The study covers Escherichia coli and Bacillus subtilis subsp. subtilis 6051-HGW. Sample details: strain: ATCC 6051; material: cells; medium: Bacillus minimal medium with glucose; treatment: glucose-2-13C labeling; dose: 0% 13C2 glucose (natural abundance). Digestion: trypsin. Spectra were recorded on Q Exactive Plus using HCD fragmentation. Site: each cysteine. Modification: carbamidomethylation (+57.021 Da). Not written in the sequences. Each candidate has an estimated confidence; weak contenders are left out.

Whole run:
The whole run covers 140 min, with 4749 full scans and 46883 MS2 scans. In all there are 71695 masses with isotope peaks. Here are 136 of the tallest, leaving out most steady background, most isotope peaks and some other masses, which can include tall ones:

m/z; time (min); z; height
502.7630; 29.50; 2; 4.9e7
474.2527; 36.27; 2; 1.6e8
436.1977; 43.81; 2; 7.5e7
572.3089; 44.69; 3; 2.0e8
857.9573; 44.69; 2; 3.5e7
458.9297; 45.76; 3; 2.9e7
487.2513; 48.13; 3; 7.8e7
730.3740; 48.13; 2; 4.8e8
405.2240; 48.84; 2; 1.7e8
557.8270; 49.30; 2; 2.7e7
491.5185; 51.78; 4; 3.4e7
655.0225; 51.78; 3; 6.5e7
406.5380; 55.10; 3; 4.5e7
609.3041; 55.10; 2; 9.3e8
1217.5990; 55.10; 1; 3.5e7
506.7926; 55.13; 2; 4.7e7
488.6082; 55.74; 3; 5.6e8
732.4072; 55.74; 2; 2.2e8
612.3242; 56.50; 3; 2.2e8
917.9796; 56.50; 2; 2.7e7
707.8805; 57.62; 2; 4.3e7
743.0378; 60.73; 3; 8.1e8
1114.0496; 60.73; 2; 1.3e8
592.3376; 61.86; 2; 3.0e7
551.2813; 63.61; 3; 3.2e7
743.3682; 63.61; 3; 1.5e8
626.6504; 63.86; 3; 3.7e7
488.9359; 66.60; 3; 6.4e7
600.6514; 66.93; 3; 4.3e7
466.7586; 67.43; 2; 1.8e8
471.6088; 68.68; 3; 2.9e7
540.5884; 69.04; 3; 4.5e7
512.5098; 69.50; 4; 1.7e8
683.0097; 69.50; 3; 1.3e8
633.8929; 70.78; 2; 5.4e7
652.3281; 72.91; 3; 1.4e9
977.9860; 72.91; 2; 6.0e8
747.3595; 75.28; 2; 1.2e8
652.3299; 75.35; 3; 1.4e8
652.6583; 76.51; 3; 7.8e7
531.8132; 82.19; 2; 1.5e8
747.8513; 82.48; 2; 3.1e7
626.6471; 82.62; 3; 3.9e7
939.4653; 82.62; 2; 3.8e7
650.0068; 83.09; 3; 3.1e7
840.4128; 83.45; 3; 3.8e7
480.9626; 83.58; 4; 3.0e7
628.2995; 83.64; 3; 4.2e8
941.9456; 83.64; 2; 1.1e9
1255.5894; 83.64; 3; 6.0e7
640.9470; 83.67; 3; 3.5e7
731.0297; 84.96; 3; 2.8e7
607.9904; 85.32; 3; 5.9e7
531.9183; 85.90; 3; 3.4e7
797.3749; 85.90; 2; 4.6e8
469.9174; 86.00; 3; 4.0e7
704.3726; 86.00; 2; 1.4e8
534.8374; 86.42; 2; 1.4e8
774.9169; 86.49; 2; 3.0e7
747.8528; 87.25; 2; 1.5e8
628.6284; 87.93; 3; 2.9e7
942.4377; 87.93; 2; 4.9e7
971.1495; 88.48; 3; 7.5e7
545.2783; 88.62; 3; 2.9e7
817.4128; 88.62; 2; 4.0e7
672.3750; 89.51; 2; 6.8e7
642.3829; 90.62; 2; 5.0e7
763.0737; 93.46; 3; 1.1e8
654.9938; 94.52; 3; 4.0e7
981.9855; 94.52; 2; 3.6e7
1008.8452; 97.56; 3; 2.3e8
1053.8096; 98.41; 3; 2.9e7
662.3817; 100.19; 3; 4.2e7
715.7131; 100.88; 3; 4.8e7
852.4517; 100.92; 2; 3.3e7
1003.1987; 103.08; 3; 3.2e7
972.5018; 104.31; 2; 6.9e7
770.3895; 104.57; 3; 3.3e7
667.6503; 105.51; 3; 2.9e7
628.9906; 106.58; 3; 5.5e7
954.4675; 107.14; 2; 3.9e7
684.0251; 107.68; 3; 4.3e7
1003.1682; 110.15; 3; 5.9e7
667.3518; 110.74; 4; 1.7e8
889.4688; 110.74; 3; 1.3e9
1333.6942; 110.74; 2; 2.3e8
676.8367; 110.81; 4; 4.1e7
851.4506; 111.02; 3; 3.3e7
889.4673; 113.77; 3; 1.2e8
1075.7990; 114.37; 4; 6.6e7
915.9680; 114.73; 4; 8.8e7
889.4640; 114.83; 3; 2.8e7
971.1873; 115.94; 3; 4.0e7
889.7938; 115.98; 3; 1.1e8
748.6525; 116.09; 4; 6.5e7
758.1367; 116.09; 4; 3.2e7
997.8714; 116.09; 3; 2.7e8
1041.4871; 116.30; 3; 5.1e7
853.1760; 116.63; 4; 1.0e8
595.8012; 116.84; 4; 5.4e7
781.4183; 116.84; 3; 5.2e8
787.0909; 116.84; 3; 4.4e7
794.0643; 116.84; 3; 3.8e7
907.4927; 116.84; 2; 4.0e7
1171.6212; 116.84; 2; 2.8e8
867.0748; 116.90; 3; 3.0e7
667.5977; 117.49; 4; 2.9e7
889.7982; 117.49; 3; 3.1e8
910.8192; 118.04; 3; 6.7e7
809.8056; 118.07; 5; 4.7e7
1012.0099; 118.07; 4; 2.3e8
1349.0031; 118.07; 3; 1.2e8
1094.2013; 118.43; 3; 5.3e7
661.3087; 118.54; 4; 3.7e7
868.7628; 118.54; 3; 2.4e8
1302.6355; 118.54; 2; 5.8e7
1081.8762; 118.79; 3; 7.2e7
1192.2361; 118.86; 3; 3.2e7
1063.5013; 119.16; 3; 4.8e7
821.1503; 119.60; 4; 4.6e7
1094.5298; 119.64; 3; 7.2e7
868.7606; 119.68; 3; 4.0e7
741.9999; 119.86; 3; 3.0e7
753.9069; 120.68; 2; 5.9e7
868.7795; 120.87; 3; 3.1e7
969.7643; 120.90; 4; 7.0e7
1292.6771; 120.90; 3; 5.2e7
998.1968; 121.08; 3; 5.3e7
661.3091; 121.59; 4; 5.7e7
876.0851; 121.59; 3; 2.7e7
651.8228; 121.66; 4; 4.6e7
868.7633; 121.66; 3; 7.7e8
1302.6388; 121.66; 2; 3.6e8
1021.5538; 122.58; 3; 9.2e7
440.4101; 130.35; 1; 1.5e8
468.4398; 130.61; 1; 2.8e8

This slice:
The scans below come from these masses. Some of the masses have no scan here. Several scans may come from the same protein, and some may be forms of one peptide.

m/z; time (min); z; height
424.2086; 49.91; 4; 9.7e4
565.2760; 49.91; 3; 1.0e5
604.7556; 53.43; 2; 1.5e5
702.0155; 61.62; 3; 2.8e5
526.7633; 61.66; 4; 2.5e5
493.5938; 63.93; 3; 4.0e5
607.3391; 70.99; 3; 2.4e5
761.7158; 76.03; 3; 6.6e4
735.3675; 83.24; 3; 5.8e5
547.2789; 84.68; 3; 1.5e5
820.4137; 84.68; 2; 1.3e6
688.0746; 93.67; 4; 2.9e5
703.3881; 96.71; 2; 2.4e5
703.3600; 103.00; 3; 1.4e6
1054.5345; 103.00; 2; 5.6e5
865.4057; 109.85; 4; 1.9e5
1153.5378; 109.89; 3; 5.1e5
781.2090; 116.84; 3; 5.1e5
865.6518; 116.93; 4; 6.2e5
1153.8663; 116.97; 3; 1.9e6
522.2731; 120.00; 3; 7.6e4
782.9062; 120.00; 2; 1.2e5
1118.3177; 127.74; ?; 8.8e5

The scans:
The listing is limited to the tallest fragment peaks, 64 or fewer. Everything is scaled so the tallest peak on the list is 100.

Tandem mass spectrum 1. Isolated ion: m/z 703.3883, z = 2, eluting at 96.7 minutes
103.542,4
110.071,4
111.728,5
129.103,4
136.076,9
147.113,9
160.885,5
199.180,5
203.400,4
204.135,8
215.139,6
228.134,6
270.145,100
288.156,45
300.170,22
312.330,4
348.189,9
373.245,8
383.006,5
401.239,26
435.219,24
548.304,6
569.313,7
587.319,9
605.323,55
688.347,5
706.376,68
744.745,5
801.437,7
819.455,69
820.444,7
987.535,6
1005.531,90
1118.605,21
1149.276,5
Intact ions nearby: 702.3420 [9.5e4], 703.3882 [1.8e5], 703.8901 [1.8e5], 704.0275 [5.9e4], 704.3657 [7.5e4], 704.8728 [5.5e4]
Interpreted peaks:
b3-18: 270.145
y10: 1005.531
y9: 819.455
y8: 706.376
y7: 605.323
b3: 288.156
b4: 401.239
y5: 435.219
internal LW: 300.170
y11: 1118.605
b5: 587.319
y4: 348.189
y1: 147.113
a4: 373.245
y2: 204.135
b7: 801.437
b5-18: 569.313
y6: 548.304
y10-18: 987.535
internal LT: 215.139
y1-18: 129.103
Best match: SSILWLTGLSGSGK [firm]
Source protein: Probable adenylyl-sulfate kinase (cysC, O34577)

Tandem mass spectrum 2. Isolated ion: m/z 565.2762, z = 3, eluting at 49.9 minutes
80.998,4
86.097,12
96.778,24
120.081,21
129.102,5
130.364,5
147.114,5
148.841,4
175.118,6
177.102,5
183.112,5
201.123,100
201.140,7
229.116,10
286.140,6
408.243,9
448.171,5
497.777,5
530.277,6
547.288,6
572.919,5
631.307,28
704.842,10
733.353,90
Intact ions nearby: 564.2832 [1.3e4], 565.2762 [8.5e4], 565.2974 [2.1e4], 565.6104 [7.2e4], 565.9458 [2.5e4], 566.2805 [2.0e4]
Interpreted peaks:
a2: 201.123
y12(2+): 733.353
y10(2+): 631.307
immonium F: 120.081
immonium L/I: 86.097
b2: 229.116
y11(2+): 704.842
y6(2+): 408.243
b3: 286.140
y8(2+): 530.277
y1: 175.118
Best match: DLGFSDEDRKENIR [good]
Source protein: Probable adenylyl-sulfate kinase (cysC, O34577)

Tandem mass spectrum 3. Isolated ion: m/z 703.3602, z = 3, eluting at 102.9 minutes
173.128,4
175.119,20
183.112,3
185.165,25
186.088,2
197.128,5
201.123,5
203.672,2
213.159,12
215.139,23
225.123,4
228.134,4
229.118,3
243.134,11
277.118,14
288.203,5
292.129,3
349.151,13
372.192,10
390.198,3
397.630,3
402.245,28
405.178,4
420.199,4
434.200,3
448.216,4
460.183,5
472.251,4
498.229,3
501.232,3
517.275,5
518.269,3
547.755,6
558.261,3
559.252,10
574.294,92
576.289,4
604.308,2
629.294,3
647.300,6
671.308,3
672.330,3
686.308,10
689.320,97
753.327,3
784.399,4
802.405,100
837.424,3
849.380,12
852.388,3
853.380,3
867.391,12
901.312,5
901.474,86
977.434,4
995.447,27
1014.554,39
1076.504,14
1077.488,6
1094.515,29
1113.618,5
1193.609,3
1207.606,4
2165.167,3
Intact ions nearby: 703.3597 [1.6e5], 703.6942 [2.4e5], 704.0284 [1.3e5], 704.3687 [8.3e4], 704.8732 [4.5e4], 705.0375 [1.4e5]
Interpreted peaks:
y7: 802.405
y6: 689.320
y5: 574.294
y8: 901.474
y9: 1014.554
b9: 1094.515
y3: 402.245
b8: 995.447
internal VI-28: 185.165
a2: 215.139
y1: 175.119
internal FE: 277.118
b9-18: 1076.504
internal QGY: 349.151
b7: 867.391
internal VI: 213.159
b7-18: 849.380
b2: 243.134
b6-18: 686.308
b3-18: 372.192
b5: 647.300
b9-17: 1077.488
y10: 1113.618
y2: 288.203
internal LD-28: 201.123
y4: 517.275
b10: 1207.606
b2-18: 225.123
internal GYQV: 448.216
internal FEQ: 405.178
b8-18: 977.434
internal QV: 228.134
y7-18: 784.399
b4-18: 501.232
internal LD: 229.118
internal YQ: 292.129
b3: 390.198
y6-18: 671.308
b5-18: 629.294
internal QG: 186.088
Best match: ELFEQGYQVIVLDGDNIR [firm]
Source protein: Probable adenylyl-sulfate kinase (cysC, O34577)

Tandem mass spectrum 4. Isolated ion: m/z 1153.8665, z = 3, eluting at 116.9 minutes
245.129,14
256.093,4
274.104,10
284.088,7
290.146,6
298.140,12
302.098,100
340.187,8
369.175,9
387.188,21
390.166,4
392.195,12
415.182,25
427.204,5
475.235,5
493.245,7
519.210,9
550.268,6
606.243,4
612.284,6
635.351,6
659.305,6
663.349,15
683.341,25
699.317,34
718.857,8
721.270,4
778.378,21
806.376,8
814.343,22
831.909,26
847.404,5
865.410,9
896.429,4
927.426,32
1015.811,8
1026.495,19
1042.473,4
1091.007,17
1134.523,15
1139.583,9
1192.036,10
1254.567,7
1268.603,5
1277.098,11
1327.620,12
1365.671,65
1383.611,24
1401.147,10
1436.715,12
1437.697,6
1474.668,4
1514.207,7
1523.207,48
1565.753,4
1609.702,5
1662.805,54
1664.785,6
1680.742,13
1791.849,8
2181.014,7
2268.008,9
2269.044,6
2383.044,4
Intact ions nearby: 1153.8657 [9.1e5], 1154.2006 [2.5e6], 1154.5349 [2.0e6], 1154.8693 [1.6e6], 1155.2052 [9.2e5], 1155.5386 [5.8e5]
Interpreted peaks:
b3: 302.098
y12: 1365.671
y15: 1662.805
y27(2+): 1523.207
y6: 699.317
y8: 927.426
y15(2+): 831.909
b4: 415.182
y12(2+): 683.341
y7: 814.343
a4: 387.188
a7: 778.378
y9: 1026.495
y19(2+): 1091.007
y20(2+): 1134.523
internal PFFTGI: 663.349
internal PF: 245.129
internal PEA: 298.140
y24(2+): 1327.620
y13: 1436.715
internal PFF: 392.195
y23(2+): 1277.098
y25(2+): 1401.147
a3: 274.104
y21(2+): 1192.036
y10: 1139.583
internal PYEE: 519.210
internal EIP: 340.187
y13(2+): 718.857
y16: 1791.849
b7: 806.376
y19: 2181.014
y27-18(2+): 1514.207
b3-18: 284.088
internal PFFT: 493.245
y5: 612.284
internal PFFTG: 550.268
b6: 659.305
y2: 290.146
y3: 427.204
y16(2+): 896.429
y21: 2383.044
y18(2+): 1042.473
y26(2+): 1474.668
internal PYE: 390.166
y14: 1565.753
Best match: N(+0.98)GEIPFFTGIDSPYEEPEAPELVLDSGQHDR [good]
Source protein: Probable adenylyl-sulfate kinase (cysC, O34577)

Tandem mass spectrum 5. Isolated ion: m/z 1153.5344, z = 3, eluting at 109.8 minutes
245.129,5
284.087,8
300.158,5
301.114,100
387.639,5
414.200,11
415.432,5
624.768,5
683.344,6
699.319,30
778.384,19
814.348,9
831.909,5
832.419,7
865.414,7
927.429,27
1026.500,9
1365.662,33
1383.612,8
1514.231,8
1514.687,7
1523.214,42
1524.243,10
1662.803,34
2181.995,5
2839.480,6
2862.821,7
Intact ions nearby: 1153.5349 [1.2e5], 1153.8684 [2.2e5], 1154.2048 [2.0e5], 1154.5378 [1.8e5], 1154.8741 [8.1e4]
Relative to scan 4, this peptide measures about 1.00 Da lighter. The peaks in common include that scan's y6, y7, y8, y9, y12(2+), y15, y15(2+) and y27(2+).
Interpreted peaks:
b3: 301.114
y27(2+): 1523.214
y15: 1662.803
y6: 699.319
y8: 927.429
b4: 414.200
y9: 1026.500
y7: 814.348
b3-17: 284.087
y27-17(2+): 1514.687
y12(2+): 683.344
internal PF: 245.129
y15(2+): 831.909
internal GEI: 300.158
Best match: NGEIPFFTGIDSPYEEPEAPELVLDSGQHDR [good]
Source protein: Probable adenylyl-sulfate kinase (cysC, O34577)

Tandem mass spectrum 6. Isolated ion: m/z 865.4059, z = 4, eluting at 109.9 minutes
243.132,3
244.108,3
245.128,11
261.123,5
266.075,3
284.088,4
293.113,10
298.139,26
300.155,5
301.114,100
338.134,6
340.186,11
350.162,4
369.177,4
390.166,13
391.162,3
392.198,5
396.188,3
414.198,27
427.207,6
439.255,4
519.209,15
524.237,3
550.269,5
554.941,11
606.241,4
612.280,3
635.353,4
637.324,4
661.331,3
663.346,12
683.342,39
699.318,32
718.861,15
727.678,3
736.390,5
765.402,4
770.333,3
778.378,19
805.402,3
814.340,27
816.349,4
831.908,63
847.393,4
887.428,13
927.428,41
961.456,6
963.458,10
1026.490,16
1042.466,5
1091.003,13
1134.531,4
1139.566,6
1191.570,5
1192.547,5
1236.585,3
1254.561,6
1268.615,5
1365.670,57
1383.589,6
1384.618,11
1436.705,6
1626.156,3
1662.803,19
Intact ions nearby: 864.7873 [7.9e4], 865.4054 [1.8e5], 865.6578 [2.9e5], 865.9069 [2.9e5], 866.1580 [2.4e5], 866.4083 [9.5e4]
The same neutral mass as scan 5, at another charge and at about the same time. The peaks in common include that scan's b4, y6, y7, y8, y9, y12(2+), y15 and y15(2+).
Interpreted peaks:
b3: 301.114
y15(2+): 831.908
y12: 1365.670
y8: 927.428
y12(2+): 683.342
y6: 699.318
b4: 414.198
y7: 814.340
internal PEA: 298.139
y15: 1662.803
y9: 1026.490
internal PYEE: 519.209
y13(2+): 718.861
y19(2+): 1091.003
internal PYE: 390.166
y16-18(2+): 887.428
internal PFFTGI: 663.346
internal EIP: 340.186
y15(3+): 554.941
internal PF: 245.128
b9: 963.458
internal YE: 293.113
y3: 427.207
y13: 1436.705
y10: 1139.566
b11: 1191.570
internal GEI: 300.155
y11: 1268.615
y18(2+): 1042.466
internal PY: 261.123
internal PFF: 392.198
internal PFFTG: 550.269
b3-17: 284.088
internal PELV: 439.255
y6(2+): 350.162
y20(2+): 1134.531
y19(3+): 727.678
b4-18: 396.188
internal PEAPE: 524.237
b7: 805.402
y5: 612.280
internal EI: 243.132
Best match: NGEIPFFTGIDSPYEEPEAPELVLDSGQHDR [firm]
Source protein: Probable adenylyl-sulfate kinase (cysC, O34577)

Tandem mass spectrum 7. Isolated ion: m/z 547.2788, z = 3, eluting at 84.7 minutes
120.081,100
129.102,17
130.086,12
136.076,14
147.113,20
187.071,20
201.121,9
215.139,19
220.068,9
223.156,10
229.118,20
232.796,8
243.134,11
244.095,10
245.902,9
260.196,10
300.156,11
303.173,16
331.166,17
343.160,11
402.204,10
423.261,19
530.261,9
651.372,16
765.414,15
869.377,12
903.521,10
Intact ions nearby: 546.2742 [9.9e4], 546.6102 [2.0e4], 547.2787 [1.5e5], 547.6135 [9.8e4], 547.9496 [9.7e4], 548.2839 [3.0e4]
Interpreted peaks:
immonium F: 120.081
y1: 147.113
internal GE: 187.071
internal VE: 229.118
a2: 215.139
y3: 423.261
y1-18: 129.102
y5: 651.372
y6: 765.414
immonium Y: 136.076
y1-17: 130.086
internal NEV: 343.160
internal VEA: 300.156
b2: 243.134
y2: 260.196
internal NE: 244.095
internal VE-28: 201.121
Best match: ELVEAGEFNEVYIK [good]
Source protein: Probable adenylyl-sulfate kinase (cysC, O34577)

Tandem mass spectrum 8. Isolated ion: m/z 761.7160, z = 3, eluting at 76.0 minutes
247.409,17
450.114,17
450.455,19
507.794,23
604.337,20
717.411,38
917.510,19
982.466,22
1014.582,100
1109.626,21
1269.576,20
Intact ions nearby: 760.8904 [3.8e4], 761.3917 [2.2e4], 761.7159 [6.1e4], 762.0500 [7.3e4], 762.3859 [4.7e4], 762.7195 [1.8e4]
Interpreted peaks:
y10: 1014.582
y7: 717.411
y10(2+): 507.794
b12: 1269.576
y6: 604.337
Best match: VGSDTTNDKSTYPSLLSLEGAK [tentative]
Source protein: Farnesyl diphosphate synthase (ispA, P54383), if the peptide is right

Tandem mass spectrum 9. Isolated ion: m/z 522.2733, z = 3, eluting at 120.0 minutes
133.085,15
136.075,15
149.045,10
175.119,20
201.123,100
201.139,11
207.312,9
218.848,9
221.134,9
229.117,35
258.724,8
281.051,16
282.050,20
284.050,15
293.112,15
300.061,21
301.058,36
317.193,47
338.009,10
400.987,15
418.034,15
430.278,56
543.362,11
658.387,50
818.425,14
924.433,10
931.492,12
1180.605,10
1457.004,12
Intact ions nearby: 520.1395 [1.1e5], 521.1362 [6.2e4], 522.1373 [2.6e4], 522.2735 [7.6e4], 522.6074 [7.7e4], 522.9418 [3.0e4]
Interpreted peaks:
a2: 201.123
y4: 430.278
y6: 658.387
y3: 317.193
b2: 229.117
y1: 175.119
immonium Y: 136.075
internal YE: 293.112
y7: 818.425
y8: 931.492
y5: 543.362
Best match: DLLYELCDLIAAR [firm]
Source protein: Farnesyl diphosphate synthase (ispA, P54383)

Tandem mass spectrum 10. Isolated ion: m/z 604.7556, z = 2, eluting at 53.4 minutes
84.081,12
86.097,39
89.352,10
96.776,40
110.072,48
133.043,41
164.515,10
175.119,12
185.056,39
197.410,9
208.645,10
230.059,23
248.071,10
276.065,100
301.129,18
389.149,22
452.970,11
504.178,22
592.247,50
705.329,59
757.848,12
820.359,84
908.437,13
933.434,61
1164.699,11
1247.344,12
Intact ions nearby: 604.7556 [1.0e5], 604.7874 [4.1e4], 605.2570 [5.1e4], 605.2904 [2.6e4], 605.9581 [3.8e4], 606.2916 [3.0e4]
Interpreted peaks:
b2: 276.065
y6: 820.359
y7: 933.434
y5: 705.329
y4: 592.247
a1: 133.043
immonium L/I: 86.097
b4: 504.178
b3: 389.149
y1: 175.119
a2: 248.071
Best match: CDLDICEQR [firm]
Source protein: Probable adenylyl-sulfate kinase (cysC, O34577)

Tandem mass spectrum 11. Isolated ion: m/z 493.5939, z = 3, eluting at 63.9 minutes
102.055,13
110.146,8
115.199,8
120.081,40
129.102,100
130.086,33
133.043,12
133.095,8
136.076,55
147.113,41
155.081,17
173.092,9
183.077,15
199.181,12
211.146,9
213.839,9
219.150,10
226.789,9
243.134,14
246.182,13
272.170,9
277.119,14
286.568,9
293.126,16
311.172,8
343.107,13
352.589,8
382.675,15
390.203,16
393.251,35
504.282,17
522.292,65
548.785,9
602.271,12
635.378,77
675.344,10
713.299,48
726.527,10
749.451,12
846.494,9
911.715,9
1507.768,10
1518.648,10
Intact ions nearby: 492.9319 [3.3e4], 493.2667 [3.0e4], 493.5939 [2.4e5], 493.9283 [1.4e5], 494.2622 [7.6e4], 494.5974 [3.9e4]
Interpreted peaks:
y1-18: 129.102
y5: 635.378
y4: 522.292
b6-18: 713.299
y1: 147.113
immonium F: 120.081
y3: 393.251
y1-17: 130.086
y4-18: 504.282
b5-18(2+): 293.126
internal IEF: 390.203
b2-18: 183.077
internal EF: 277.119
internal IE: 243.134
b3-18: 343.107
a1: 102.055
y2: 246.182
immonium C(cam): 133.043
a2: 173.092
Best match: EACKNQLIEFVK [good]
Source protein: Probable adenylyl-sulfate kinase (cysC, O34577)

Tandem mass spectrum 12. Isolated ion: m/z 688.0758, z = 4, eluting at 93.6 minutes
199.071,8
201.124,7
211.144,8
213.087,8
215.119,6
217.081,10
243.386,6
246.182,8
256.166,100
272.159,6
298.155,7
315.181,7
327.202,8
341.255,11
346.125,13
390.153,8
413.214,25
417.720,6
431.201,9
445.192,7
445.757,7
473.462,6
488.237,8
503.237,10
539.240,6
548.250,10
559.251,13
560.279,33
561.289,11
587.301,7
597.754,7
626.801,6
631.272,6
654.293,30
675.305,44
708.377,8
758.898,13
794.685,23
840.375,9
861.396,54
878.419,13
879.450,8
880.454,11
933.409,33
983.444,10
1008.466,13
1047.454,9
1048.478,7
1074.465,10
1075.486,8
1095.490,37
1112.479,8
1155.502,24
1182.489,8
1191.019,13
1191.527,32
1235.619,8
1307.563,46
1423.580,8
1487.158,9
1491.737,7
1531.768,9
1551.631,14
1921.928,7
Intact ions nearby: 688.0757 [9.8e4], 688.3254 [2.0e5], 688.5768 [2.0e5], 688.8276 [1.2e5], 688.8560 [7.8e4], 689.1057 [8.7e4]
Interpreted peaks:
b3: 256.166
y6: 861.396
y10: 1307.563
y5: 675.305
y8: 1095.490
y14(2+): 933.409
y4: 560.279
y19(2+)+i: 1191.527
y10(2+): 654.293
y3: 413.214
y18(2+): 1155.502
y12: 1551.631
y7: 1008.466
internal SEE: 346.125
internal WKED: 559.251
y19(2+): 1191.019
y8(2+): 548.250
internal SE: 217.081
y16(2+): 1047.454
y13(2+): 840.375
y6(2+): 431.201
y19-17(2+): 1182.489
internal SE-18: 199.071
internal DP: 213.087
internal AALA: 327.202
internal SEEV: 445.192
internal WK: 315.181
internal LAS: 272.159
y8-18(2+): 539.240
Best match: LAALASEEVWKEDPDSFWDFHEK [firm]
Source protein: Disulfide bond formation protein D (bdbD, O32218)

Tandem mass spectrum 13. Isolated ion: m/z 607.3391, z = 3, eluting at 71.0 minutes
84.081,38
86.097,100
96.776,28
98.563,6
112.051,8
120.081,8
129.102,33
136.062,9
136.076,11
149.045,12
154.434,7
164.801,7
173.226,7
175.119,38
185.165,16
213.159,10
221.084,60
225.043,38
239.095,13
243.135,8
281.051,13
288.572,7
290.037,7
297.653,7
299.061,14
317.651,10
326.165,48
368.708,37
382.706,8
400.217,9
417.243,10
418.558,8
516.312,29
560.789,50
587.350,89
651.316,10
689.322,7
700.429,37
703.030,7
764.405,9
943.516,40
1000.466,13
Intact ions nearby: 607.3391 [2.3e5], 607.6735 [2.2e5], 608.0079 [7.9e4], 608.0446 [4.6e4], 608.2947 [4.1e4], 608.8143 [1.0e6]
Interpreted peaks:
immonium L/I: 86.097
y5: 587.350
b10(2+): 560.789
b6(2+): 326.165
y8: 943.516
immonium K-17: 84.081
y1: 175.119
y6: 700.429
y4: 516.312
internal VL-28: 185.165
y3: 417.243
b6: 651.316
internal VL: 213.159
b6-17(2+): 317.651
y3-17: 400.217
b7: 764.405
internal EL: 243.135
b7(2+): 382.706
b5(2+): 297.653
Best match: KAEQHGIINELAVLER [firm]
Source protein: Uncharacterized protein YfhH (yfhH, O31576)

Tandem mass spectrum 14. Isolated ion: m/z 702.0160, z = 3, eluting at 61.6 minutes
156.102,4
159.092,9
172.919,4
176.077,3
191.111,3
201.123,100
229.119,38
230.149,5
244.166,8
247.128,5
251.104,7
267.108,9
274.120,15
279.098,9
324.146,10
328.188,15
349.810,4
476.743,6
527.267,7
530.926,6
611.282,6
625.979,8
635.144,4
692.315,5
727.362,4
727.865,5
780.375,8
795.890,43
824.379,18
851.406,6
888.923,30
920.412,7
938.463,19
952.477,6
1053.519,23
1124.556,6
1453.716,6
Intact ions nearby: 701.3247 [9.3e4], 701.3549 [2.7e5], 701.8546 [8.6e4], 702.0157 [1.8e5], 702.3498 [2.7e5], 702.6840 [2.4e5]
Interpreted peaks:
a2: 201.123
y13(2+): 795.890
b2: 229.119
y14(2+): 888.923
y8: 1053.519
y15(2+): 938.463
y6: 824.379
b3: 328.188
internal WH: 324.146
immonium W: 159.092
internal HE: 267.108
y15(3+): 625.979
b6: 780.375
y8(2+): 527.267
b8-18: 920.412
b7: 851.406
y7: 952.477
y7(2+): 476.743
y12: 1453.716
internal TK: 230.149
y12(2+)+i: 727.865
y12(2+): 727.362
Best match: DIVWHEASITKEEYQQK [firm]
Source protein: Probable adenylyl-sulfate kinase (cysC, O34577)

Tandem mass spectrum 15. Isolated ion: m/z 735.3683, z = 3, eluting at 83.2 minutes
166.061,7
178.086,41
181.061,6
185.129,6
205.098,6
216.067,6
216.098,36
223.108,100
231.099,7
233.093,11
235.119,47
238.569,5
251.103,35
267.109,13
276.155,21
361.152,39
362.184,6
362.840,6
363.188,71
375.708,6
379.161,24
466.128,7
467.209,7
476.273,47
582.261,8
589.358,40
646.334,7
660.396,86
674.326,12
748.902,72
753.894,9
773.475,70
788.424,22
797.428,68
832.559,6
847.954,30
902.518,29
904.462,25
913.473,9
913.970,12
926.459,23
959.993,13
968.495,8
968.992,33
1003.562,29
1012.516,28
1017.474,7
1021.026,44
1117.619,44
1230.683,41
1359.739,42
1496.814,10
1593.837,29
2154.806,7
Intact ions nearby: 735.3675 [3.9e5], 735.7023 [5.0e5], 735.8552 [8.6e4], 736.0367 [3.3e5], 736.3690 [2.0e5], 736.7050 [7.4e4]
Interpreted peaks:
a2: 223.108
y6: 660.396
y13(2+): 748.902
y3: 363.188
y7: 773.475
y14(2+): 797.428
y4: 476.273
internal PH: 235.119
y18(2+): 1021.026
y10: 1117.619
y12: 1359.739
y11: 1230.683
y5: 589.358
b3-18: 361.152
internal SQ: 216.098
b2: 251.103
y17-17(2+): 968.992
y15(2+): 847.954
y9: 1003.562
y8: 902.518
y14: 1593.837
y18-17(2+): 1012.516
y16-18(2+): 904.462
b3: 379.161
y14-18(2+): 788.424
y2: 276.155
internal HE: 267.109
y16(2+)+i: 913.970
b2-18: 233.093
y13: 1496.814
y16(2+): 913.473
y17-18(2+): 968.495
internal MTPH: 467.209
internal TE: 231.099
internal IA: 185.129
Best match: YSQMTPHELNTEIALLSEK [firm]
Source protein: Uncharacterized protein YfhH (yfhH, O31576)

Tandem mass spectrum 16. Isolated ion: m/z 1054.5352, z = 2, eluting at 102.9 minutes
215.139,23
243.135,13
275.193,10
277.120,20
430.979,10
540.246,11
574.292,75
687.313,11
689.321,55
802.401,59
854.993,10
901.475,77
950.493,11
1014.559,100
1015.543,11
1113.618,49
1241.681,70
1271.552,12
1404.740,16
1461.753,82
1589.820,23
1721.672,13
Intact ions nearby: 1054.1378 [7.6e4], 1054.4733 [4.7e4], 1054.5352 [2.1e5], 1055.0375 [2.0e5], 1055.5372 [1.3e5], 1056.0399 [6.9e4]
Same neutral mass as scan 3, in a different charge state and at about the same time. The peaks in common include scan 3's b2, y5, y6, y7, y8, y9 and y10.
Interpreted peaks:
y9: 1014.559
y13: 1461.753
y8: 901.475
y5: 574.292
y11: 1241.681
y7: 802.401
y6: 689.321
y10: 1113.618
a2: 215.139
y14: 1589.820
y12: 1404.740
b2: 243.135
Best match: ELFEQGYQVIVLDGDNIR [firm]
Source protein: Probable adenylyl-sulfate kinase (cysC, O34577)

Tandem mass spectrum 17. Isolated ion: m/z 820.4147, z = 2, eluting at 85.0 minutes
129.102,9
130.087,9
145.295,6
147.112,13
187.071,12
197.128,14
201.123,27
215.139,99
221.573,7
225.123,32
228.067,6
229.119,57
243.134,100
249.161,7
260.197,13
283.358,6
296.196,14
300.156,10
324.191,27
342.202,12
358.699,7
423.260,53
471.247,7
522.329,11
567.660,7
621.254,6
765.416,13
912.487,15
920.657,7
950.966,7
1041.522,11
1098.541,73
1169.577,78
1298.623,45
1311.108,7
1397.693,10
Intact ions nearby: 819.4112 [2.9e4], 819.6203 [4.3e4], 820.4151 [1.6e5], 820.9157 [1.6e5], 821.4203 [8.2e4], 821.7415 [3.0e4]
The same neutral mass as scan 7, at another charge and at about the same time. The peaks in common include that scan's b2, y1, y2, y3 and y6.
Interpreted peaks:
b2: 243.134
a2: 215.139
y10: 1169.577
y9: 1098.541
internal VE: 229.119
y3: 423.260
y11: 1298.623
b2-18: 225.123
b3-18: 324.191
internal VE-28: 201.123
y7: 912.487
y6: 765.416
y2: 260.197
y1: 147.112
b3: 342.202
internal GE: 187.071
y4: 522.329
y8: 1041.522
y12: 1397.693
internal VEA: 300.156
y1-18: 129.102
y1-17: 130.087
b4: 471.247
Best match: ELVEAGEFNEVYIK [firm]
Source protein: Probable adenylyl-sulfate kinase (cysC, O34577)

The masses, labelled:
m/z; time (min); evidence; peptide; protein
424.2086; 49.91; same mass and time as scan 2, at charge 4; DLGFSDEDRKENIR; cysC
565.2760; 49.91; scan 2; DLGFSDEDRKENIR; cysC
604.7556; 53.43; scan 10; CDLDICEQR; cysC
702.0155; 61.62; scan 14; DIVWHEASITKEEYQQK; cysC
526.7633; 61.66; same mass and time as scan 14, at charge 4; DIVWHEASITKEEYQQK; cysC
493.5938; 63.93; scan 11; EACKNQLIEFVK; cysC
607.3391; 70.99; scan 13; KAEQHGIINELAVLER; yfhH
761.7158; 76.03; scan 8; VGSDTTNDKSTYPSLLSLEGAK (uncertain); ispA, if the peptide is right
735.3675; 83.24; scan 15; YSQMTPHELNTEIALLSEK; yfhH
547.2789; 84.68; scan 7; ELVEAGEFNEVYIK; cysC
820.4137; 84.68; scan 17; ELVEAGEFNEVYIK; cysC
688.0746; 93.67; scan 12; LAALASEEVWKEDPDSFWDFHEK; bdbD
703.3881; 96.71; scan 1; SSILWLTGLSGSGK; cysC
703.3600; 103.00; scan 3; ELFEQGYQVIVLDGDNIR; cysC
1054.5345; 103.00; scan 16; ELFEQGYQVIVLDGDNIR; cysC
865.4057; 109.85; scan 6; NGEIPFFTGIDSPYEEPEAPELVLDSGQHDR; cysC
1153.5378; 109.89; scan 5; NGEIPFFTGIDSPYEEPEAPELVLDSGQHDR; cysC
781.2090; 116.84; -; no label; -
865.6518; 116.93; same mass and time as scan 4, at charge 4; N(+0.98)GEIPFFTGIDSPYEEPEAPELVLDSGQHDR; cysC
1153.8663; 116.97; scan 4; N(+0.98)GEIPFFTGIDSPYEEPEAPELVLDSGQHDR; cysC
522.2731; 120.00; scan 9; DLLYELCDLIAAR; ispA
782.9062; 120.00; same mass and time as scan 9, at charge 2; DLLYELCDLIAAR; ispA
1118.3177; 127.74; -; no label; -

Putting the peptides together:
- Scans 1, 2, 3, 4, 5, 6, 7, 10, 11, 14, 16 and 17: 8 peptides of Probable adenylyl-sulfate kinase (cysC, O34577). These scans cover residues 5-21, 26-39, 49-66, 72-85, 118-140 and 151-193 of its 197 residues.
- Scans 13 and 15: 2 peptides of Uncharacterized protein YfhH (yfhH, O31576). These scans cover residues 5-23 and 26-41 of its 104 residues.